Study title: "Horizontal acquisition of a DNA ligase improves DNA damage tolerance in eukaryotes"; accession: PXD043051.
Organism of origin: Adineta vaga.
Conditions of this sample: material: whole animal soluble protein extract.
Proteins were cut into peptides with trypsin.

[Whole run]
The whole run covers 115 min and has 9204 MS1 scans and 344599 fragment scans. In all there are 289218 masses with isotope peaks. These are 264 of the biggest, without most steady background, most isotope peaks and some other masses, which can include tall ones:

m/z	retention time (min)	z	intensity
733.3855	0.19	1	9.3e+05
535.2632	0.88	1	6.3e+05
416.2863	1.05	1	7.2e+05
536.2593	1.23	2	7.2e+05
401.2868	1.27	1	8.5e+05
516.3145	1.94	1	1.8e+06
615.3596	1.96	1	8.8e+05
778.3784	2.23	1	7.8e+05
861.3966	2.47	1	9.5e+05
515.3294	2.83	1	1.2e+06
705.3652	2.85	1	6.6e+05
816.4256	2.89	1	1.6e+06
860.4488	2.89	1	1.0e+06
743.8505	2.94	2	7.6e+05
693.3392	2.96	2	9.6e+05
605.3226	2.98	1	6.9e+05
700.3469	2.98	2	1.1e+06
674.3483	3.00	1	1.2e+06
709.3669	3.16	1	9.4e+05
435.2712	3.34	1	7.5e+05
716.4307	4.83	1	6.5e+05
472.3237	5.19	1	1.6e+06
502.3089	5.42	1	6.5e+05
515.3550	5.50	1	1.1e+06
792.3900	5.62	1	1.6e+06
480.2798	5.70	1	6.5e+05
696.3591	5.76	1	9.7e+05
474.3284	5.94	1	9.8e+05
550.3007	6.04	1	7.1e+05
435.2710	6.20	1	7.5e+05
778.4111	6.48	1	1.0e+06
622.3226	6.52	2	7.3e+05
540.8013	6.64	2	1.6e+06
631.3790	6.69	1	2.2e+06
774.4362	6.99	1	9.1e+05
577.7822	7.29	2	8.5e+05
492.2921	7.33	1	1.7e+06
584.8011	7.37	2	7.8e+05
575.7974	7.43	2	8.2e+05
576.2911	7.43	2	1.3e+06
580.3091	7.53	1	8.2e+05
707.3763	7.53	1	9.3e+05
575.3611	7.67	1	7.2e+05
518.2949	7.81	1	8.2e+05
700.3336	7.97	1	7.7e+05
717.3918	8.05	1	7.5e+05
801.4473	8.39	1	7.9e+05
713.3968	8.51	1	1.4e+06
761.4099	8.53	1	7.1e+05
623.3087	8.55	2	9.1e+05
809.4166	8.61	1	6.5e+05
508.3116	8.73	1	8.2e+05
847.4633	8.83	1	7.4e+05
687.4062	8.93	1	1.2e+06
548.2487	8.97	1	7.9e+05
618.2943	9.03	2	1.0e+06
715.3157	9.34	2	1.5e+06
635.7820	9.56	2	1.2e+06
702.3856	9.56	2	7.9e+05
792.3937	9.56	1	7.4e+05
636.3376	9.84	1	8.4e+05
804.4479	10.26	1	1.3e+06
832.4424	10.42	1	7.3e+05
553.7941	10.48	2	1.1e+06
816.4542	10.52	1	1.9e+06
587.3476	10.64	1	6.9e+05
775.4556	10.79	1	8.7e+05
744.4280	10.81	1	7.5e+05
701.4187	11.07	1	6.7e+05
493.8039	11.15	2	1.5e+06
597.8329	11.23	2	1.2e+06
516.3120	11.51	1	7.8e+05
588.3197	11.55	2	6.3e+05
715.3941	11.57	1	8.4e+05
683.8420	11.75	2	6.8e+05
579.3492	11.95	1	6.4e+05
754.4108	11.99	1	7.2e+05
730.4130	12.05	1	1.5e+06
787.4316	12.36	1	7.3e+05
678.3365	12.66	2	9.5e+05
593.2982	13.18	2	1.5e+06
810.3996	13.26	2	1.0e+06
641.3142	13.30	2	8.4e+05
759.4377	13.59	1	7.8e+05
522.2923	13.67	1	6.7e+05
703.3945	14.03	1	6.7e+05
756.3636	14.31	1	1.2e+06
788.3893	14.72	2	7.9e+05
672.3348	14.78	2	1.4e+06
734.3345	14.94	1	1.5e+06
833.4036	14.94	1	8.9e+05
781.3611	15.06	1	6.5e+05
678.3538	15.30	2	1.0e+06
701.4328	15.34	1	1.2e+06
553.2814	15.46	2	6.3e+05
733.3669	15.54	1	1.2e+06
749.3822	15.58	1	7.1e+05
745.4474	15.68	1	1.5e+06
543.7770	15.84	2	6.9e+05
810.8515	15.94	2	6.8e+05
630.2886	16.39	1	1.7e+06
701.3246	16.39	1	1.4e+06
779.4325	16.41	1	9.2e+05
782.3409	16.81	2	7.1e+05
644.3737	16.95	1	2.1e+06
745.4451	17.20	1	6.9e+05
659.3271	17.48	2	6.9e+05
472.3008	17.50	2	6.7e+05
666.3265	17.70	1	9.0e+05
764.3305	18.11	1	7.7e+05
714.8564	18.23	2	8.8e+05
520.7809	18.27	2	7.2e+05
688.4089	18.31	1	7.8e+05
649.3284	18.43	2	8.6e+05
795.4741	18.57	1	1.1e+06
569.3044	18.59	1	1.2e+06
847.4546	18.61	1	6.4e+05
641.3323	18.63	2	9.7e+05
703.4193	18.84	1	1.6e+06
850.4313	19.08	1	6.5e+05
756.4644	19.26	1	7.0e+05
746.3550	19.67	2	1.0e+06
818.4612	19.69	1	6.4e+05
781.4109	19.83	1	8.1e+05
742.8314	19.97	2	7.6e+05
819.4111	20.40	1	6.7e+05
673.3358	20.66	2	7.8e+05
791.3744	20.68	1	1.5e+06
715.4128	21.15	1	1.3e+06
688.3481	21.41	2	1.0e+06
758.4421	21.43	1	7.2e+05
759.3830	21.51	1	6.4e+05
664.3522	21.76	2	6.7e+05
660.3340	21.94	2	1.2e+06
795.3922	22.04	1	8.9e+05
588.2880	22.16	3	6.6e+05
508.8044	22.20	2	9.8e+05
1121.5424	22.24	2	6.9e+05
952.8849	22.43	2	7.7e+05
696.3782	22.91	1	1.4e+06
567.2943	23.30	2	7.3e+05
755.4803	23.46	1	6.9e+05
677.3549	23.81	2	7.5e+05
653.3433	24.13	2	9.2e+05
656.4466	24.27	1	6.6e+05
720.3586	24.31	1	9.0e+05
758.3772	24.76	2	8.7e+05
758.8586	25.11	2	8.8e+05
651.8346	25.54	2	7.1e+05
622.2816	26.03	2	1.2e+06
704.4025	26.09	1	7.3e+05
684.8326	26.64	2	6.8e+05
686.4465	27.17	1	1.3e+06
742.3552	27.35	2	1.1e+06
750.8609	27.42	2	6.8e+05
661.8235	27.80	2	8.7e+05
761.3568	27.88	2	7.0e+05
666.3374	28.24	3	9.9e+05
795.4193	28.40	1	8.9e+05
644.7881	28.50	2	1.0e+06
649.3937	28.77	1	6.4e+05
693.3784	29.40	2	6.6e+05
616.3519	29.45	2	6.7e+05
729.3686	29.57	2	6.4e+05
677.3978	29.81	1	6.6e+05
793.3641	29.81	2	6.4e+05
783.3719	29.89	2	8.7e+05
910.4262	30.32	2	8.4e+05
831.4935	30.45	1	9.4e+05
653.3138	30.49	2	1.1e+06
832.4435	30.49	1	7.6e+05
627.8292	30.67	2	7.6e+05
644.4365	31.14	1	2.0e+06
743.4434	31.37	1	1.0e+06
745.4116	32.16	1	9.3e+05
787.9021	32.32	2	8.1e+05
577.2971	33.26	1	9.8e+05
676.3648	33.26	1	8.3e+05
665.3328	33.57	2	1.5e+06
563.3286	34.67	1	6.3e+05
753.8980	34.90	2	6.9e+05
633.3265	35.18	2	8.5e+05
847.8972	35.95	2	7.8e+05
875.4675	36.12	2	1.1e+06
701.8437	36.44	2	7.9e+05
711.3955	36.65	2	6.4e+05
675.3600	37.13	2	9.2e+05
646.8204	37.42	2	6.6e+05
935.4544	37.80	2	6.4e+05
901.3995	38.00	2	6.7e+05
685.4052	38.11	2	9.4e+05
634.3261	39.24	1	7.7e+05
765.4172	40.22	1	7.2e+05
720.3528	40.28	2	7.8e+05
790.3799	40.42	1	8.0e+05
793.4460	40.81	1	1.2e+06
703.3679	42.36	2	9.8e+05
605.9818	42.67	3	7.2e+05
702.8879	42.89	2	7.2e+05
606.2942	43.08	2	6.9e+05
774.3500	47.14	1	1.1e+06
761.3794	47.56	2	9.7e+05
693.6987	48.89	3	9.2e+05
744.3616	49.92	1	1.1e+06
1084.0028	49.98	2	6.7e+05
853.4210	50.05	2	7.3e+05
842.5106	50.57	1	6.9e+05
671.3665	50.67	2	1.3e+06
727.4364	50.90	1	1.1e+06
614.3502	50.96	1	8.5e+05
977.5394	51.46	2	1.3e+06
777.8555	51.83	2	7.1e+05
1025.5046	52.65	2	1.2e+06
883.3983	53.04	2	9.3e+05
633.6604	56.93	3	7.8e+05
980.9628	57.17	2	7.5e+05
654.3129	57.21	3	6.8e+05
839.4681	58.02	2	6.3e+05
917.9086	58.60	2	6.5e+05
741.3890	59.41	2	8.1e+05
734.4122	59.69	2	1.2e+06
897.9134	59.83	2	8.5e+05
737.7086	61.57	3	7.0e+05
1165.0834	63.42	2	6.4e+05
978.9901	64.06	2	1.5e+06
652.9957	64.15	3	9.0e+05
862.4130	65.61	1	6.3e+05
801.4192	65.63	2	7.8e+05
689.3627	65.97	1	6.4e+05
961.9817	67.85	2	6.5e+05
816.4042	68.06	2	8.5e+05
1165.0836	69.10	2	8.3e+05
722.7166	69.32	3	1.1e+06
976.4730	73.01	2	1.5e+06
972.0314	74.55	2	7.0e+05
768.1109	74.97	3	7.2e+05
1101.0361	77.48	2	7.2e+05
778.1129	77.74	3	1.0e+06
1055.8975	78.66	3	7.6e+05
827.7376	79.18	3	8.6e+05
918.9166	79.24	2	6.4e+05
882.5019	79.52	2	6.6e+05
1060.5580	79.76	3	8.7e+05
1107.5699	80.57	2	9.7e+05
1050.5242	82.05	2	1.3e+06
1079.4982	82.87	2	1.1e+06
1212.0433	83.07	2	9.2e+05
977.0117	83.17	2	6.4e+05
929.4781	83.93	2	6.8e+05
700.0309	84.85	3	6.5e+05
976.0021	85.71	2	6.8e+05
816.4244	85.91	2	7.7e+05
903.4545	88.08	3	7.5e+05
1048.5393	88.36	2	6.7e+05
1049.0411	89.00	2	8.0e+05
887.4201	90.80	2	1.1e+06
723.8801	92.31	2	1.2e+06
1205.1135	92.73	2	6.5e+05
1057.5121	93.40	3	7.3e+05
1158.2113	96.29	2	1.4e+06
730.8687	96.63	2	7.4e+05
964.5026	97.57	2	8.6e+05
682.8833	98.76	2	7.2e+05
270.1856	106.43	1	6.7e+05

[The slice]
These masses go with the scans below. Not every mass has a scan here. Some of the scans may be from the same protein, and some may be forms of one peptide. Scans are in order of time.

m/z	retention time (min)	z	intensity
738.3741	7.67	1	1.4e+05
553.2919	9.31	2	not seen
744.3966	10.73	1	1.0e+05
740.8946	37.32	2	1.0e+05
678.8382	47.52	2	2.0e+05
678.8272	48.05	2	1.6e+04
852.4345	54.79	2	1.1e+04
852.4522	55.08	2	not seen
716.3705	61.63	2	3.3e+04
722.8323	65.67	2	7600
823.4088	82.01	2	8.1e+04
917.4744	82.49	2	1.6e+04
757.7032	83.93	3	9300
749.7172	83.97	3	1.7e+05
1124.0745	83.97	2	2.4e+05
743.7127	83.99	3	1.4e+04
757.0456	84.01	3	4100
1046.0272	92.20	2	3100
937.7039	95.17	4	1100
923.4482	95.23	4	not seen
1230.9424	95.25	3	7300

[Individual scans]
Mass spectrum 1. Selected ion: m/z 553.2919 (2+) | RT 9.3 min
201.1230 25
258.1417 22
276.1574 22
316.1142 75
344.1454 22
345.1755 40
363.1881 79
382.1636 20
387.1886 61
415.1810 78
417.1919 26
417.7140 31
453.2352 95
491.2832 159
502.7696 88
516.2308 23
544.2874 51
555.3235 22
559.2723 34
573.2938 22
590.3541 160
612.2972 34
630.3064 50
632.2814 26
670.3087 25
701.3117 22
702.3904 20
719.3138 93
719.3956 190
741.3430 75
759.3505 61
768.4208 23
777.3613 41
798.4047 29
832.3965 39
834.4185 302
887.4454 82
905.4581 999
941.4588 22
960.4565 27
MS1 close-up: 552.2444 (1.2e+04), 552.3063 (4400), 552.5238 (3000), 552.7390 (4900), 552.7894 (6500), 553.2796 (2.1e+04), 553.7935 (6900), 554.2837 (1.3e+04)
Shortlist:
* TVADEVKSEK | 99%
From: Small ribosomal subunit protein RACK1 (BJG266_LOCUS23720, A0A816CL93, Adineta steineri)
What each peak is:
  201.12 b2
  276.16 y2
  316.11 int(ADE)
  344.15 int(DEV)
  345.18 y3-H2O
  363.19 y3
  387.19 b4
  415.18 int(VADE)
  417.71 y7++
  453.24 y8++
  491.28 y4
  502.77 y9++
  516.23 b5
  544.29 precursor-H2O++
  590.35 y5
  719.40 y6
  834.42 y7
  887.45 y8-H2O
  905.46 y8
  941.46 b9-H2O

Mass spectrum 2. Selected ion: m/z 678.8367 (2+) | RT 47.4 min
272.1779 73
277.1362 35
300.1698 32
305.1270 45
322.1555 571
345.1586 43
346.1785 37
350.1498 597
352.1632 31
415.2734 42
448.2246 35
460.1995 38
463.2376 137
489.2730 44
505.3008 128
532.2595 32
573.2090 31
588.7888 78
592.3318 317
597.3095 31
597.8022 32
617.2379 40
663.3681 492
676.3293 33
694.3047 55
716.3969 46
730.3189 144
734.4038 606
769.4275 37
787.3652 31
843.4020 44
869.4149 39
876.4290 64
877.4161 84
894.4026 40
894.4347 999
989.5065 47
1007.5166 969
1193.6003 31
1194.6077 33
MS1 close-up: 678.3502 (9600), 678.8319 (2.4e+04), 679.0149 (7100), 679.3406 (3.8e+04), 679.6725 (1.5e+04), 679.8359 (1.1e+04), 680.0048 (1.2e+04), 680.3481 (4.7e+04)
Shortlist:
* YWLC(+57.02)AASGTSIK | 98%
From: Small ribosomal subunit protein RACK1 (BJG266_LOCUS23720, A0A816CL93, Adineta steineri)
What each peak is:
  272.18 int(WL-CO)
  300.17 int(WL)
  322.16 a2
  345.16 int(LC(+57.02)A)
  350.15 b2
  460.20 int(WLC(+57.02))
  463.24 b3
  505.30 y5
  588.79 y11-NH3++
  592.33 y6
  597.31 y11++
  663.37 y7
  694.30 b5
  716.40 y8-H2O
  734.40 y8
  876.43 y9-H2O
  877.42 y9-NH3
  894.43 y9
  989.51 y10-H2O
  1007.52 y10
  1193.60 y11
  1194.61 y11 M+1

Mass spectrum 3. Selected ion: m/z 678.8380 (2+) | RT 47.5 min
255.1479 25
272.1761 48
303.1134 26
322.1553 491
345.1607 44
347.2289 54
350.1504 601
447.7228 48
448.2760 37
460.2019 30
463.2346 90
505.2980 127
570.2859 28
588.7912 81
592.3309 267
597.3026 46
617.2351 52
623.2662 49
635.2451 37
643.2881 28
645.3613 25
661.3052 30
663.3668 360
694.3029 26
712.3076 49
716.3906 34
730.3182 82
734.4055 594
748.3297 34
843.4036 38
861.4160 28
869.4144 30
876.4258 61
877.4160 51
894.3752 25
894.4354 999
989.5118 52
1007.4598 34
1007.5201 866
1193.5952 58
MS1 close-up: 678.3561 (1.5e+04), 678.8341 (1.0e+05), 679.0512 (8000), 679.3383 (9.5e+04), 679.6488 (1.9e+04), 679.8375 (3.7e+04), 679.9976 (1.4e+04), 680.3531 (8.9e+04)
The same precursor as scan 2 and at about the same time. Shared peaks include scan 2's y5, y6, y7, y8, y9, y10, y11 and y11++.
Shortlist:
* YWLC(+57.02)AASGTSIK | 99%
From: Small ribosomal subunit protein RACK1 (BJG266_LOCUS23720, A0A816CL93, Adineta steineri)
What each peak is:
  303.11 int(C(+57.02)AA)
  322.16 a2
  345.16 int(LC(+57.02)A)
  347.23 y3
  350.15 b2
  447.72 y9++
  448.28 y4
  460.20 int(WLC(+57.02))
  463.23 b3
  505.30 y5
  588.79 y11-NH3++
  592.33 y6
  597.30 y11++
  623.27 b4
  645.36 y7-H2O
  663.37 y7
  694.30 b5
  716.39 y8-H2O
  734.41 y8
  876.43 y9-H2O
  877.42 y9-NH3
  894.44 y9
  989.51 y10-H2O
  1007.52 y10
  1193.60 y11

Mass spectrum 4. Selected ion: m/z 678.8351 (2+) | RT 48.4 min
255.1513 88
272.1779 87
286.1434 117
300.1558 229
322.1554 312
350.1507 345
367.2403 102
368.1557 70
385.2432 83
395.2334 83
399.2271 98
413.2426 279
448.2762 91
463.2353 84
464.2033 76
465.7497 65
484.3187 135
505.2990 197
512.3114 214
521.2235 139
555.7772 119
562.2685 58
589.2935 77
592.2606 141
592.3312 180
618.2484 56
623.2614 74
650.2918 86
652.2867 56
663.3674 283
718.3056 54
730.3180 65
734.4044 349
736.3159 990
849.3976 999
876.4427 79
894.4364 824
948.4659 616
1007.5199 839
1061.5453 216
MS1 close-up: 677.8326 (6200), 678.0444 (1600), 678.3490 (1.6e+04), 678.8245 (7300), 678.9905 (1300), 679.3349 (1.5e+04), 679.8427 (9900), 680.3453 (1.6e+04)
The same precursor as scan 2. The peaks in common include scan 2's b2, b3, y5, y6, y7, y8, y9 and y10.
Shortlist:
* YWLC(+57.02)AASGTSIK | 99%
From: Small ribosomal subunit protein RACK1 (BJG266_LOCUS23720, A0A816CL93, Adineta steineri)
What each peak is:
  322.16 a2
  350.15 b2
  448.28 y4
  463.24 b3
  505.30 y5
  592.33 y6
  623.26 b4
  663.37 y7
  734.40 y8
  894.44 y9
  1007.52 y10

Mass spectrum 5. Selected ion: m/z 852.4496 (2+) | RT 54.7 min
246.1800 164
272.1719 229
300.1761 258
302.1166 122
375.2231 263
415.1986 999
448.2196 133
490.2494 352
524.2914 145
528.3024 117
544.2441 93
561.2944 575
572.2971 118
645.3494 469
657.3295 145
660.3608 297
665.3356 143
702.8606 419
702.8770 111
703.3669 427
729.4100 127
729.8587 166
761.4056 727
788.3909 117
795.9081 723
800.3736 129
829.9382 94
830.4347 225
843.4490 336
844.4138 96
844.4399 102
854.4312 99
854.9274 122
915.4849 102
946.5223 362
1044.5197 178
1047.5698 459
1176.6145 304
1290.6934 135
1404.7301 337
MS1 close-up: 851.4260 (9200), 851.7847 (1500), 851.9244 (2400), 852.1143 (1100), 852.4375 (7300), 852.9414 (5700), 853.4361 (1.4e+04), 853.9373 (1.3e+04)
Shortlist:
* IWDLETK(+57.02)TVADEVK | 90%
From: Small ribosomal subunit protein RACK1 (BJG266_LOCUS23720, A0A816CL93, Adineta steineri)
What each peak is:
  246.18 y2
  272.17 a2
  300.18 b2
  302.12 int(WD)
  375.22 y3
  415.20 b3
  490.25 y4
  524.29 y9++
  544.24 int(WDLE)
  561.29 y5
  572.30 b9++
  645.35 y11++
  657.33 b5
  660.36 y6
  665.34 b11++
  702.86 y12++
  703.37 y12++ M+1
  729.86 b12++
  761.41 y7
  795.91 y13++
  843.45 precursor-H2O++
  946.52 y8
  1044.52 b8
  1047.57 y9
  1176.61 y10
  1404.73 y12

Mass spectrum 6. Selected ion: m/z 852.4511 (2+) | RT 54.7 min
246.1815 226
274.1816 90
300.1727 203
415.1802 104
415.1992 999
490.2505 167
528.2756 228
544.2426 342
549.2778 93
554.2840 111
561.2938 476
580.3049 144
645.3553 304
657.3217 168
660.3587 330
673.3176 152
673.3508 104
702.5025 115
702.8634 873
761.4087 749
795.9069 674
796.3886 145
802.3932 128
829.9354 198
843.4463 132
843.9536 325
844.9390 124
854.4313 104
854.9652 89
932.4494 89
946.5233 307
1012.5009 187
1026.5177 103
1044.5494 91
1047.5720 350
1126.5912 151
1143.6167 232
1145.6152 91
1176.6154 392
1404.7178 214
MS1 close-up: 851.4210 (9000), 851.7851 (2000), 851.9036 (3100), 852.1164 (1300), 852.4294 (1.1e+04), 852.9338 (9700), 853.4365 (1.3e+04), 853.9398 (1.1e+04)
The same precursor as scan 5 and at about the same time. Shared peaks include scan 5's y7, y8, y9, y10, y11++, y12, y12++ and y13++.
Shortlist:
* IWDLETK(+57.02)TVADEVK | 90%
From: Small ribosomal subunit protein RACK1 (BJG266_LOCUS23720, A0A816CL93, Adineta steineri)
What each peak is:
  246.18 y2
  300.17 b2
  415.20 b3
  490.25 y4
  528.28 b4
  544.24 int(WDLE)
  561.29 y5
  580.30 y10-NH3++
  645.36 y11++
  657.32 b5
  660.36 y6
  702.86 y12++
  761.41 y7
  795.91 y13++
  843.45 precursor-H2O++
  946.52 y8
  1026.52 b8-H2O
  1044.55 b8
  1047.57 y9
  1126.59 b9-NH3
  1143.62 b9
  1176.62 y10
  1404.72 y12

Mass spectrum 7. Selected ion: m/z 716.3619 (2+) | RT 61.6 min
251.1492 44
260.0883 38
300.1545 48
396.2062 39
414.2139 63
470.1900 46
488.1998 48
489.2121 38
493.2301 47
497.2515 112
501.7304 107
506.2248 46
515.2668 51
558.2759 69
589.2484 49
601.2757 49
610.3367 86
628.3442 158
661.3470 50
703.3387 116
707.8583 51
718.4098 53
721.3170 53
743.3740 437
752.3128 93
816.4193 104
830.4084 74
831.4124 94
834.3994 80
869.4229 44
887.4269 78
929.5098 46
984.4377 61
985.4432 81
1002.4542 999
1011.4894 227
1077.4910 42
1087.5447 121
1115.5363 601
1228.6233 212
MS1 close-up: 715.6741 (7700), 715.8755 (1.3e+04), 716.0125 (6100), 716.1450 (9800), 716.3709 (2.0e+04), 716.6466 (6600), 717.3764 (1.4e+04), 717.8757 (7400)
Shortlist:
* HLYTLDSGDIINA | 99%
From: Small ribosomal subunit protein RACK1 (BJG266_LOCUS23720, A0A816CL93, Adineta steineri)
What each peak is:
  251.15 b2
  260.09 int(DSG)
  300.15 y3-NH3
  396.21 b3-H2O
  414.21 b3
  493.23 int(YTLD)
  497.25 b4-H2O
  501.73 b9++
  515.27 b4
  558.28 b10++
  610.34 b5-H2O
  628.34 b5
  743.37 b6
  830.41 b7
  869.42 b8-H2O
  887.43 b8
  984.44 b9-H2O
  1002.45 b9
  1087.54 a10
  1115.54 b10
  1228.62 b11

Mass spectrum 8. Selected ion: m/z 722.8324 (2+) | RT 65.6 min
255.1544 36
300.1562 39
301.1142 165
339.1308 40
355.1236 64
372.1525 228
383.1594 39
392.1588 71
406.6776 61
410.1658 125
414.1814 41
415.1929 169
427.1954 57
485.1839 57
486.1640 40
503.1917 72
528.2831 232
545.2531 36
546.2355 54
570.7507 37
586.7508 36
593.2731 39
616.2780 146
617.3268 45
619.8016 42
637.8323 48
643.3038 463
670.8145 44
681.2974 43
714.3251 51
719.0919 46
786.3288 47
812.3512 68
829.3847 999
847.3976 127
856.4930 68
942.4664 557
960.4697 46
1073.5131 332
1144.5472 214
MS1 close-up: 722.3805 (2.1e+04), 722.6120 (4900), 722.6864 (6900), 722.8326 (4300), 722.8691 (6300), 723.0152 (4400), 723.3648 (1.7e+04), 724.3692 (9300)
Shortlist:
* DGQAMLWDLND(-18.01)GK | 85%
* other | 15%
From: Small ribosomal subunit protein RACK1 (BJG266_LOCUS23720, A0A816CL93, Adineta steineri)
What each peak is:
  301.11 b3
  355.12 b4-NH3
  372.15 b4
  406.68 y7-NH3++
  415.19 y4
  485.18 b5-H2O
  486.16 b5-NH3
  503.19 b5
  528.28 y5
  546.24 int(MLWD)
  616.28 b6
  643.30 y6
  714.33 precursor-NH3++
  812.35 y7-NH3
  829.38 y7
  942.47 y8
  1073.51 y9
  1144.55 y10

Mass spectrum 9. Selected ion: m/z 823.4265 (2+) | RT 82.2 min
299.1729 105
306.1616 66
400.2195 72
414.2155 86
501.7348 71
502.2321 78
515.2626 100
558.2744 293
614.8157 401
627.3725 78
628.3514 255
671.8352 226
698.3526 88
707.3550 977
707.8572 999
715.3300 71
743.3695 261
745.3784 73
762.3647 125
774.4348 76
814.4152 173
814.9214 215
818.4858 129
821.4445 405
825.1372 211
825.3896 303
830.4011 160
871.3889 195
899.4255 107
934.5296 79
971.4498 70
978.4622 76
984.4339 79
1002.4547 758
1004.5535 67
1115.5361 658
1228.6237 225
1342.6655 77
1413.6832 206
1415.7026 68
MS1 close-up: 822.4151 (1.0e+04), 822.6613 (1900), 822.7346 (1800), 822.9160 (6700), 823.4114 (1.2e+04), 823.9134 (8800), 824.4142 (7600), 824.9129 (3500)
Against scan 7, the neutral mass is about 214.13 Da heavier. Shared peaks include that scan's b5, b6, b7, b9, b9++, b10, b10++ and b11.
Shortlist:
* HLYTLDSGDIINALT | 99%
From: Small ribosomal subunit protein RACK1 (BJG266_LOCUS23720, A0A816CL93, Adineta steineri)
What each peak is:
  299.17 int(INA)
  400.22 y4-H2O
  414.22 b3
  501.73 b9++
  502.23 b9++ M+1
  515.26 b4
  558.27 b10++
  614.82 b11++
  627.37 y6-NH3
  628.35 b5
  671.84 b12++
  698.35 b13-H2O++
  707.36 b13++
  707.86 b13++ M+1
  743.37 b6
  814.42 precursor-H2O++
  814.92 precursor-NH3++
  830.40 b7
  984.43 b9-H2O
  1002.45 b9
  1115.54 b10
  1228.62 b11
  1342.67 b12
  1413.68 b13

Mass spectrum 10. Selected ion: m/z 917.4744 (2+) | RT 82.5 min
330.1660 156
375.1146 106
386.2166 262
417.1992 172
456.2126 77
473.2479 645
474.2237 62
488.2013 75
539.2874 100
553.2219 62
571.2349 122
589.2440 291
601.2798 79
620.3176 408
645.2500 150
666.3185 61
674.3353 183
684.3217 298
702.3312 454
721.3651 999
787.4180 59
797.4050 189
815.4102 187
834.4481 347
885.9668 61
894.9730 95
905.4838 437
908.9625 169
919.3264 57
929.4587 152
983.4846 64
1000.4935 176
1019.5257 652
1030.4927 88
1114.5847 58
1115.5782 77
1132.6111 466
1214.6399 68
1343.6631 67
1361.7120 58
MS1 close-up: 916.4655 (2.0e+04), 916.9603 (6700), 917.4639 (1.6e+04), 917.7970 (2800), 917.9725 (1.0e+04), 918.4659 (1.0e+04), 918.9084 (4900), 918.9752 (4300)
Shortlist:
* TLDSGDIINALTFSPNR | 99%
From: Small ribosomal subunit protein RACK1 (BJG266_LOCUS23720, A0A816CL93, Adineta steineri)
What each peak is:
  330.17 b3
  375.11 int(DSGD)
  386.22 y3
  417.20 b4
  456.21 b5-H2O
  473.25 y4
  474.22 b5
  571.23 b6-H2O
  589.24 b6
  620.32 y5
  674.34 a7
  684.32 b7-H2O
  702.33 b7
  721.37 y6
  787.42 a8
  797.41 b8-H2O
  815.41 b8
  834.45 y7
  905.48 y8
  908.96 precursor-NH3++
  929.46 b9
  1000.49 b10
  1019.53 y9
  1115.58 y10-NH3
  1132.61 y10
  1214.64 b12
  1361.71 b13

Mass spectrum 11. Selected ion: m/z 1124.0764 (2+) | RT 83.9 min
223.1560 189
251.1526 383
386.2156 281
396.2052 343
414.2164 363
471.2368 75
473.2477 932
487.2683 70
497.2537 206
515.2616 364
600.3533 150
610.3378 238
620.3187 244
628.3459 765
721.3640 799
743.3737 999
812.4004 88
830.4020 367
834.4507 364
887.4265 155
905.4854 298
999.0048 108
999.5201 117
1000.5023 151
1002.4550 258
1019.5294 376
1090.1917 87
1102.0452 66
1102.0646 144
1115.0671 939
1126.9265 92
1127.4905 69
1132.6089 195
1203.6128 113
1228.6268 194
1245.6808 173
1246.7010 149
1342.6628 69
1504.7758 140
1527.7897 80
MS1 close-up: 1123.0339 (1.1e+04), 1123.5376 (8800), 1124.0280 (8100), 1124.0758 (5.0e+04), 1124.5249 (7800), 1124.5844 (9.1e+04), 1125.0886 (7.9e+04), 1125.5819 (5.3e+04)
Compared with scan 10, the neutral mass is about 413.20 Da heavier. Recurring here: scan 10's y3, y4, y5, y6, y7, y8, y9 and y10. Shifted by that mass: that scan's b3 to 743.37 (b6 here), b4 to 830.40 (b7 here), b5 to 887.43 (b8 here), b6 to 1002.46 (b9 here), b8 to 1228.63 (b11 here).
Shortlist:
* HLYTLDSGDIINALTFSPNR | 99%
From: Small ribosomal subunit protein RACK1 (BJG266_LOCUS23720, A0A816CL93, Adineta steineri)
What each peak is:
  223.16 a2
  251.15 b2
  386.22 y3
  396.21 b3-H2O
  414.22 b3
  473.25 y4
  487.27 a4
  497.25 b4-H2O
  515.26 b4
  600.35 a5
  610.34 b5-H2O
  620.32 y5
  628.35 b5
  721.36 y6
  743.37 b6
  812.40 b7-H2O
  830.40 b7
  834.45 y7
  887.43 b8
  905.49 y8
  999.00 y18++
  1002.46 b9
  1019.53 y9
  1115.07 precursor-H2O++
  1132.61 y10
  1228.63 b11
  1342.66 b12
  1504.78 y14

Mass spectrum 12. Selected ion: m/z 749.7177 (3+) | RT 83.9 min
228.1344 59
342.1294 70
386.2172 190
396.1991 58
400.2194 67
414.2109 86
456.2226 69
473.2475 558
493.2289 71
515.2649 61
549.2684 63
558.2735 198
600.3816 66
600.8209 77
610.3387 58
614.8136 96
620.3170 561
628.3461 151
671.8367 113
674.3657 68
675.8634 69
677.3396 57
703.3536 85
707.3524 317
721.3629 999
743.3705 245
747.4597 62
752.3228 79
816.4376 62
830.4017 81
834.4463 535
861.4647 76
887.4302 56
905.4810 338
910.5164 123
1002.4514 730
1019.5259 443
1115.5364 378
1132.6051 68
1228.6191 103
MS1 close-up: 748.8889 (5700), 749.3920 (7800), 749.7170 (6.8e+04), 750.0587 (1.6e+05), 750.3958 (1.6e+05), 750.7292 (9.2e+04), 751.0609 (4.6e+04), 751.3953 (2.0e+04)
The same neutral mass as scan 11, in a different charge state and at about the same time. Shared peaks include that scan's y3, y4, y5, y6, y7, y8, y9 and y10.
Shortlist:
* HLYTLDSGDIINALTFSPNR | 99%
From: Small ribosomal subunit protein RACK1 (BJG266_LOCUS23720, A0A816CL93, Adineta steineri)
What each peak is:
  228.13 int(IN)
  386.22 y3
  396.20 b3-H2O
  400.22 int(NALT)
  414.21 b3
  456.22 y4-NH3
  473.25 y4
  493.23 int(YTLD)
  515.26 b4
  549.27 b10-H2O++
  558.27 b10++
  610.34 b5-H2O
  614.81 b11++
  620.32 y5
  628.35 b5
  671.84 b12++
  703.35 y6-H2O
  707.35 b13++
  721.36 y6
  743.37 b6
  816.44 y7-H2O
  830.40 b7
  834.45 y7
  887.43 b8
  905.48 y8
  1002.45 b9
  1019.53 y9
  1115.54 b10
  1132.61 y10
  1228.62 b11

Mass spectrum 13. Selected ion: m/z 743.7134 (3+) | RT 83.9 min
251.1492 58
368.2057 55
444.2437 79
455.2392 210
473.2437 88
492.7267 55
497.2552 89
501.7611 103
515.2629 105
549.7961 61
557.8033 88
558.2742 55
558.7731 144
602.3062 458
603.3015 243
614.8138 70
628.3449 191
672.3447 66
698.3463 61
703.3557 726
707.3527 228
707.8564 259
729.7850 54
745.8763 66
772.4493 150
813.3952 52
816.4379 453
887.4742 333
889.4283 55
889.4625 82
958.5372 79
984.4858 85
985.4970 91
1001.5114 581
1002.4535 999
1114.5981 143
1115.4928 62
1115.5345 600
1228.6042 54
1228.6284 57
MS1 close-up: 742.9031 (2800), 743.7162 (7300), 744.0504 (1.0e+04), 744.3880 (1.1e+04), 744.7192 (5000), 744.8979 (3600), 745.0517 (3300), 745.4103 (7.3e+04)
Against scan 12, the neutral mass is about 18.01 Da lighter. Shared peaks include scan 12's b4, b5, b9, b10, b10++, b11, b11++ and b13++. Moved by the same mass: scan 12's y4 to 455.24, y5 to 602.31, y6 to 703.36, y7 to 816.44, y8 to 887.47.
Shortlist:
* HLYTLDSGDIINALTFS(-18.01)PNR | 55%
* other | 45%
From: Small ribosomal subunit protein RACK1 (BJG266_LOCUS23720, A0A816CL93, Adineta steineri), if the peptide is right
What each peak is:
  251.15 b2
  368.21 y3-H2O
  444.24 y8++
  455.24 y4
  492.73 b9-H2O++
  497.26 b4-H2O
  515.26 b4
  557.80 y10++
  558.27 b10++
  602.31 y5
  614.81 b11++
  628.34 b5
  698.35 b13-H2O++
  703.36 y6
  707.35 b13++
  707.86 b13++ M+1
  816.44 y7
  887.47 y8
  984.49 y9-NH3
  985.50 y9-NH3 M+1
  1001.51 y9
  1002.45 b9
  1114.60 y10
  1115.53 b10
  1228.63 b11

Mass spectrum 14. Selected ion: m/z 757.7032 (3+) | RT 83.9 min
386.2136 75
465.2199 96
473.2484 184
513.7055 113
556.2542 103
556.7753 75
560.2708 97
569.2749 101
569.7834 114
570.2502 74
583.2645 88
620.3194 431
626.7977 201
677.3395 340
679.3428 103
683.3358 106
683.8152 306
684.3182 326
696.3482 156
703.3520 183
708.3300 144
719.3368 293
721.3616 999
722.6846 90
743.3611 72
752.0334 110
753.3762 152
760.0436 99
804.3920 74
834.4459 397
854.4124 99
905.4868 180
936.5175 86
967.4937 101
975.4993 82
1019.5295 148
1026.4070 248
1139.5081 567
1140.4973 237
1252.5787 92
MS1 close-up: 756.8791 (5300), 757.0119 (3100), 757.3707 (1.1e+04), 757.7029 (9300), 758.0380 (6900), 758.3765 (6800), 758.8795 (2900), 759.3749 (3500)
Relative to scan 11, this peptide measures about 23.95 Da heavier. Shared peaks include that scan's b6, y3, y4, y5, y6, y7, y8 and y9. Moved by the same mass: that scan's b9 to 1026.41, b11 to 1252.58.
Shortlist:
* HLYTLDSGDIINALTFSPNR with an aluminium ion in place of three protons (+23.958 Da) (unlocalised) | 90%
From: Small ribosomal subunit protein RACK1 (BJG266_LOCUS23720, A0A816CL93, Adineta steineri)
What each peak is:
  386.21 y3
  473.25 y4
  513.71 b9++
  570.25 b10++
  620.32 y5
  626.80 b11++
  683.82 b12++
  684.32 y12-NH3++
  703.35 y6-H2O
  719.34 b13++
  721.36 y6
  743.36 b6
  752.03 precursor-NH3+++
  834.45 y7
  905.49 y8
  1019.53 y9
  1026.41 b9
  1139.51 b10
  1252.58 b11

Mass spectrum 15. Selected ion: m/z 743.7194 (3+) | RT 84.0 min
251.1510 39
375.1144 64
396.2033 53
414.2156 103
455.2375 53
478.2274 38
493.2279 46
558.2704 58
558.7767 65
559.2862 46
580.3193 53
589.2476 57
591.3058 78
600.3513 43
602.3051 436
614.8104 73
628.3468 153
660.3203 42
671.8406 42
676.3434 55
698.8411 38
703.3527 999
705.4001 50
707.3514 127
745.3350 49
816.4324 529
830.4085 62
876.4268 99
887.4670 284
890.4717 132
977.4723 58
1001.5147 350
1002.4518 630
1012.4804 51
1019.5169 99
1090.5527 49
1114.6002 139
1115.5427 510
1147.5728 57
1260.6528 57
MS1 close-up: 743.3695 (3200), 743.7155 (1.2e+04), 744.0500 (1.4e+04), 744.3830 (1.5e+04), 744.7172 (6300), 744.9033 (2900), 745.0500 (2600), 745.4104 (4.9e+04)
Relative to scan 12, this peptide measures about 17.99 Da lighter. Shared peaks include that scan's b5, b7, b9, b10, b10++, b11++, b12++ and b13++. Moved by the same mass: scan 12's y6 to 703.35, y7 to 816.43, y8 to 887.47, y9 to 1001.51, y10 to 1114.60.
Shortlist:
* HLYTLDSGDIINALTFS(-18.01)PNR | 85%
* other | 15%
From: Small ribosomal subunit protein RACK1 (BJG266_LOCUS23720, A0A816CL93, Adineta steineri)
What each peak is:
  251.15 b2
  375.11 int(DSGD)
  396.20 b3-H2O
  414.22 b3
  455.24 y4
  493.23 int(YTLD)
  558.27 b10++
  558.78 b10++ M+1
  600.35 a5
  602.31 y5
  614.81 b11++
  628.35 b5
  671.84 b12++
  698.84 b13-NH3++
  703.35 y6
  707.35 b13++
  816.43 y7
  830.41 b7
  887.47 y8
  1001.51 y9
  1002.45 b9
  1019.52 b19-NH3++
  1114.60 y10
  1115.54 b10

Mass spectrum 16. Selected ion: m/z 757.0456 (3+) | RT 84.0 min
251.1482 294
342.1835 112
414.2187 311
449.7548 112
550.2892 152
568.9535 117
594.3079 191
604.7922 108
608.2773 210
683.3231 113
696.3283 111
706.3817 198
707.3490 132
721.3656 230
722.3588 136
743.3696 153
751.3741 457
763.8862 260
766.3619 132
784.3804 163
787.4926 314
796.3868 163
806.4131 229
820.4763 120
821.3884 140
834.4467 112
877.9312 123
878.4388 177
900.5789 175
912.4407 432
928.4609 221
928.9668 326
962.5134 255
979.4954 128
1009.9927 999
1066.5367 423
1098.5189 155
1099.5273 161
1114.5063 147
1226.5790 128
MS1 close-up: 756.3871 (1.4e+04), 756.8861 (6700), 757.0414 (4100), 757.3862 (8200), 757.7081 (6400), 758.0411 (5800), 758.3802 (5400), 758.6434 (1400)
Shortlist: no confident match

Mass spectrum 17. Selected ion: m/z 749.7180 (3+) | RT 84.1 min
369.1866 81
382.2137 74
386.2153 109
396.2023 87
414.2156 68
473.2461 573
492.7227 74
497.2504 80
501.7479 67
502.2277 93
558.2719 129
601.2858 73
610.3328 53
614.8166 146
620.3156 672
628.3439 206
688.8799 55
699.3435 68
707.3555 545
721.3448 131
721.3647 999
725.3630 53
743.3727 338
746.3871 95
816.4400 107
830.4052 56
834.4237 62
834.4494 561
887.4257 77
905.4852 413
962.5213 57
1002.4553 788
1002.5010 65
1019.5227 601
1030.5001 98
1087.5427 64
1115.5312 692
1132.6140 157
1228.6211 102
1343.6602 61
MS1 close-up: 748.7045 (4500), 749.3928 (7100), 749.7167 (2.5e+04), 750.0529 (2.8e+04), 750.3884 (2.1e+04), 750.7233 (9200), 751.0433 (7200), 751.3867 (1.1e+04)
The same precursor as scan 12 and at about the same time. Recurring here: that scan's y3, y4, y5, y6, y7, y8, y9 and y10.
Shortlist:
* HLYTLDSGDIINALTFSPNR | 99%
From: Small ribosomal subunit protein RACK1 (BJG266_LOCUS23720, A0A816CL93, Adineta steineri)
What each peak is:
  369.19 y3-NH3
  386.22 y3
  396.20 b3-H2O
  414.22 b3
  473.25 y4
  492.72 b9-H2O++
  497.25 b4-H2O
  558.27 b10++
  610.33 b5-H2O
  614.82 b11++
  620.32 y5
  628.34 b5
  707.36 b13++
  721.36 y6
  725.36 b6-H2O
  743.37 b6
  816.44 y7-H2O
  830.41 b7
  834.45 y7
  887.43 b8
  905.49 y8
  1002.46 b9
  1002.50 y9-NH3
  1019.52 y9
  1087.54 a10
  1115.53 b10
  1132.61 y10
  1228.62 b11

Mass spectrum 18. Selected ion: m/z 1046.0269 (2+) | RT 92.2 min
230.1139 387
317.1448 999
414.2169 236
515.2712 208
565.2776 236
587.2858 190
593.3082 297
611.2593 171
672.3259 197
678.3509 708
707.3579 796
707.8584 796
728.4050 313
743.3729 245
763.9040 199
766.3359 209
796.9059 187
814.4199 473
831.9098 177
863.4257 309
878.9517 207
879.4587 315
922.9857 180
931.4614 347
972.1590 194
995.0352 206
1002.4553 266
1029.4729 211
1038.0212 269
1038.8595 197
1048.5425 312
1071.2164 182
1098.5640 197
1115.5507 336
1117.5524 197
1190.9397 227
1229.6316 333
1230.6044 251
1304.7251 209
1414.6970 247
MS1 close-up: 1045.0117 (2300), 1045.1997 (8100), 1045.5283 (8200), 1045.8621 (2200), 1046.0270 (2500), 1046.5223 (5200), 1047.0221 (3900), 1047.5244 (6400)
Against scan 12, the neutral mass is about 156.09 Da lighter. Recurring here: scan 12's b3, b4, b6, b9, b10 and b13++. Shifted by that mass: scan 12's y7 to 678.35 (y6 here), y9 to 863.43 (y8 here).
Shortlist:
* HLYTLDSGDIINALTFSPN | 99%
From: Small ribosomal subunit protein RACK1 (BJG266_LOCUS23720, A0A816CL93, Adineta steineri)
What each peak is:
  230.11 y2
  317.14 y3
  414.22 b3
  515.27 b4
  678.35 y6
  707.36 b13++
  707.86 b13++ M+1
  743.37 b6
  763.90 b14++
  814.42 b15++
  863.43 y8
  878.95 b16-H2O++
  879.46 b16-H2O++ M+1
  931.46 b17++
  1002.46 b9
  1115.55 b10

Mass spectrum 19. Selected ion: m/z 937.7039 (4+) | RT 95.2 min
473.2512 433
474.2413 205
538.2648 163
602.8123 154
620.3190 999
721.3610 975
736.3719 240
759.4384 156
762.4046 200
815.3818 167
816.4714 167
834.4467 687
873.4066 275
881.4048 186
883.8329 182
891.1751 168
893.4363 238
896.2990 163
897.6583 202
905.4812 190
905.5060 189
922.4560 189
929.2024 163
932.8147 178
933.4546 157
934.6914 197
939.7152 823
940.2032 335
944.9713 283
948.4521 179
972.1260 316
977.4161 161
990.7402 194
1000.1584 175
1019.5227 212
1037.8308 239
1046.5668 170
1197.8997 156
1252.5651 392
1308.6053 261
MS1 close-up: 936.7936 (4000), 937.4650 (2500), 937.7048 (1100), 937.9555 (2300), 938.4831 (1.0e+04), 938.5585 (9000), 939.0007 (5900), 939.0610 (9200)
Shortlist:
* DGQAMLWDLNDGK(+57.02)HLYTLDSGDIINALTFSPNR | 20%
* DGQAMLWDLNDGKH(+57.02)LYTLDSGDIINALTFSPNR | 5%
* other | 75%
From: Small ribosomal subunit protein RACK1 (BJG266_LOCUS23720, A0A816CL93, Adineta steineri), if the peptide is right
What each peak is (top candidate):
  473.25 y4
  620.32 y5
  721.36 y6
  834.45 y7
  905.48 y8
  933.45 precursor-NH3++++
  948.45 b25+++
  972.13 b26+++
  1019.52 y9
  1308.61 b23++

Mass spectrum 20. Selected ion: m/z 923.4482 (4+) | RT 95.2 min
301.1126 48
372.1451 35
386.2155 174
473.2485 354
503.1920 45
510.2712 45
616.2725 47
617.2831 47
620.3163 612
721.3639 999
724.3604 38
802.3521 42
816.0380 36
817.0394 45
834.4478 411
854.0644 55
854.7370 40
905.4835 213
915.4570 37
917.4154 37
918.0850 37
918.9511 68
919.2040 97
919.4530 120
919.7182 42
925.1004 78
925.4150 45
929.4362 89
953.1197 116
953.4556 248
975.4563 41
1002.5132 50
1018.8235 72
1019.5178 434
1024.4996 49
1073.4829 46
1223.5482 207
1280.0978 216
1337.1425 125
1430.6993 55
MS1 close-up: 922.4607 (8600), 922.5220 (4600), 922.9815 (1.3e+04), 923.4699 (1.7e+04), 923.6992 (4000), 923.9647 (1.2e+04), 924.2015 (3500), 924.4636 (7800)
Compared with scan 11, this peptide measures about 1443.63 Da heavier. Recurring here: scan 11's y3, y4, y5, y6, y7, y8 and y9.
Shortlist:
* DGQAMLWDLNDGKHLYTLDSGDIINALTFSPNR | 90%
From: Small ribosomal subunit protein RACK1 (BJG266_LOCUS23720, A0A816CL93, Adineta steineri)
What each peak is:
  301.11 b3
  386.22 y3
  473.25 y4
  503.19 b5
  510.27 y9++
  616.27 b6
  620.32 y5
  721.36 y6
  802.35 b7
  816.04 b22+++
  834.45 y7
  905.48 y8
  918.95 precursor-H2O++++
  919.20 precursor-NH3++++
  919.45 precursor-NH3++++ M+1
  929.44 b16++
  953.12 b26+++
  953.46 b26+++ M+1
  1002.51 y9-NH3
  1019.52 y9
  1024.50 b28+++
  1223.55 b22++
  1280.10 b23++

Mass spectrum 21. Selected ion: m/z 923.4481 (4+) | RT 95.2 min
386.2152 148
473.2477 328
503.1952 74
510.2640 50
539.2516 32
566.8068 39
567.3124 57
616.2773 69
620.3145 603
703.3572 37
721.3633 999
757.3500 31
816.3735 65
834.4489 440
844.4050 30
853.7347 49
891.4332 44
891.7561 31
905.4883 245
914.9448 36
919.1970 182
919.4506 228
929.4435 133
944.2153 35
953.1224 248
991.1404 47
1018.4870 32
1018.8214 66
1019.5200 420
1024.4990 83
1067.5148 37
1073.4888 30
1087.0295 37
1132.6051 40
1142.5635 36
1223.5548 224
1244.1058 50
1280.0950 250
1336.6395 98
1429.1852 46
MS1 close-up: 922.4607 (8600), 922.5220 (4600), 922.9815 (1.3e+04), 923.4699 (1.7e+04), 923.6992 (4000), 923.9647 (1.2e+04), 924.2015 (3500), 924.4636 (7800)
The same precursor as scan 20 and at about the same time. Recurring here: scan 20's y3, y4, y5, y6, y7, y8, y9 and y9++.
Shortlist:
* DGQAMLWDLNDGKHLYTLDSGDIINALTFSPNR | 90%
From: Small ribosomal subunit protein RACK1 (BJG266_LOCUS23720, A0A816CL93, Adineta steineri)
What each peak is:
  386.22 y3
  473.25 y4
  503.20 b5
  510.26 y9++
  566.81 y10++
  616.28 b6
  620.31 y5
  703.36 y6-H2O
  721.36 y6
  834.45 y7
  853.73 b23+++
  891.43 b24+++
  905.49 y8
  919.20 precursor-NH3++++
  919.45 precursor-NH3++++ M+1
  929.44 b16++
  953.12 b26+++
  1019.52 y9
  1024.50 b28+++
  1132.61 y10
  1223.55 b22++
  1280.10 b23++
  1336.64 b24++
  1429.19 b26++

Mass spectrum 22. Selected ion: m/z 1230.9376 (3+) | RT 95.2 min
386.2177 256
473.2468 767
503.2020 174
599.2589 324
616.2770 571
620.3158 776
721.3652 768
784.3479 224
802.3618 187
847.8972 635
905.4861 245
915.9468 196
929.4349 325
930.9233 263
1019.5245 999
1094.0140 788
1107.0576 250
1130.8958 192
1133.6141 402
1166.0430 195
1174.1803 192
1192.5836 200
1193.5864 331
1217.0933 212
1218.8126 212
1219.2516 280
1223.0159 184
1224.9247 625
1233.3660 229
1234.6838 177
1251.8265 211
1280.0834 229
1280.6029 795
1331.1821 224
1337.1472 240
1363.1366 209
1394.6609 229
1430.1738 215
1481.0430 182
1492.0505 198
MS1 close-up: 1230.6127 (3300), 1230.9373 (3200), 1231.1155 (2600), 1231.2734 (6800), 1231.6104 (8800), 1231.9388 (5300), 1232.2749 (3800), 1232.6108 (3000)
Same neutral mass as scan 20, in a different charge state and at about the same time. Shared peaks include that scan's b7, b16++, y3, y4, y5, y6, y8 and y9.
Shortlist:
* DGQAMLWDLNDGKHLYTLDSGDIINALTFSPNR | 90%
From: Small ribosomal subunit protein RACK1 (BJG266_LOCUS23720, A0A816CL93, Adineta steineri)
What each peak is:
  386.22 y3
  473.25 y4
  616.28 b6
  620.32 y5
  721.37 y6
  784.35 b7-H2O
  802.36 b7
  847.90 b15++
  905.49 y8
  929.43 b16++
  1019.52 y9
  1094.01 b19++
  1130.90 y30+++
  1166.04 b21++
  1224.92 precursor-H2O+++
  1331.18 y24++

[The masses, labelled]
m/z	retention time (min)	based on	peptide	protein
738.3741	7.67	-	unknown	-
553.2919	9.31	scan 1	TVADEVKSEK	Small ribosomal subunit protein RACK1 (A0A816CL93)
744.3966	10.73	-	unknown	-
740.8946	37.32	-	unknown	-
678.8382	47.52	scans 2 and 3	YWLC(+57.02)AASGTSIK	Small ribosomal subunit protein RACK1 (A0A816CL93)
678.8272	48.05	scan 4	YWLC(+57.02)AASGTSIK	Small ribosomal subunit protein RACK1 (A0A816CL93)
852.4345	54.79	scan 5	IWDLETK(+57.02)TVADEVK	Small ribosomal subunit protein RACK1 (A0A816CL93)
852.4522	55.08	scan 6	IWDLETK(+57.02)TVADEVK	Small ribosomal subunit protein RACK1 (A0A816CL93)
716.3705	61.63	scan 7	HLYTLDSGDIINA	Small ribosomal subunit protein RACK1 (A0A816CL93)
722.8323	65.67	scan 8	DGQAMLWDLND(-18.01)GK	Small ribosomal subunit protein RACK1 (A0A816CL93)
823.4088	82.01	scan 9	HLYTLDSGDIINALT	Small ribosomal subunit protein RACK1 (A0A816CL93)
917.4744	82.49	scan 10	TLDSGDIINALTFSPNR	Small ribosomal subunit protein RACK1 (A0A816CL93)
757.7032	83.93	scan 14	HLYTLDSGDIINALTFSPNR with an aluminium ion in place of three protons (+23.958 Da) (unlocalised)	Small ribosomal subunit protein RACK1 (A0A816CL93)
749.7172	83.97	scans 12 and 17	HLYTLDSGDIINALTFSPNR	Small ribosomal subunit protein RACK1 (A0A816CL93)
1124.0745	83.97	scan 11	HLYTLDSGDIINALTFSPNR	Small ribosomal subunit protein RACK1 (A0A816CL93)
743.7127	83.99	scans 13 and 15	HLYTLDSGDIINALTFS(-18.01)PNR	Small ribosomal subunit protein RACK1 (A0A816CL93)
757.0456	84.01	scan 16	unknown	-
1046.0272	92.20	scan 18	HLYTLDSGDIINALTFSPN	Small ribosomal subunit protein RACK1 (A0A816CL93)
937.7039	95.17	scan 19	DGQAMLWDLNDGK(+57.02)HLYTLDSGDIINALTFSPNR (only a guess)	Small ribosomal subunit protein RACK1 (A0A816CL93), if the peptide is right
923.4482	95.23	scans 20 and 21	DGQAMLWDLNDGKHLYTLDSGDIINALTFSPNR	Small ribosomal subunit protein RACK1 (A0A816CL93)
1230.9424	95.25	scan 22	DGQAMLWDLNDGKHLYTLDSGDIINALTFSPNR	Small ribosomal subunit protein RACK1 (A0A816CL93)

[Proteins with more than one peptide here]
- Scans 1, 2, 3, 4, 5, 6, 7, 8, 9, 10, 11, 12, 14, 15, 17, 18, 20, 21 and 22: 10 peptides of Small ribosomal subunit protein RACK1 (BJG266_LOCUS23720, A0A816CL93, Adineta steineri). These scans cover residues 220-281 of its 312 residues. Scans 13 and 19 may belong here too.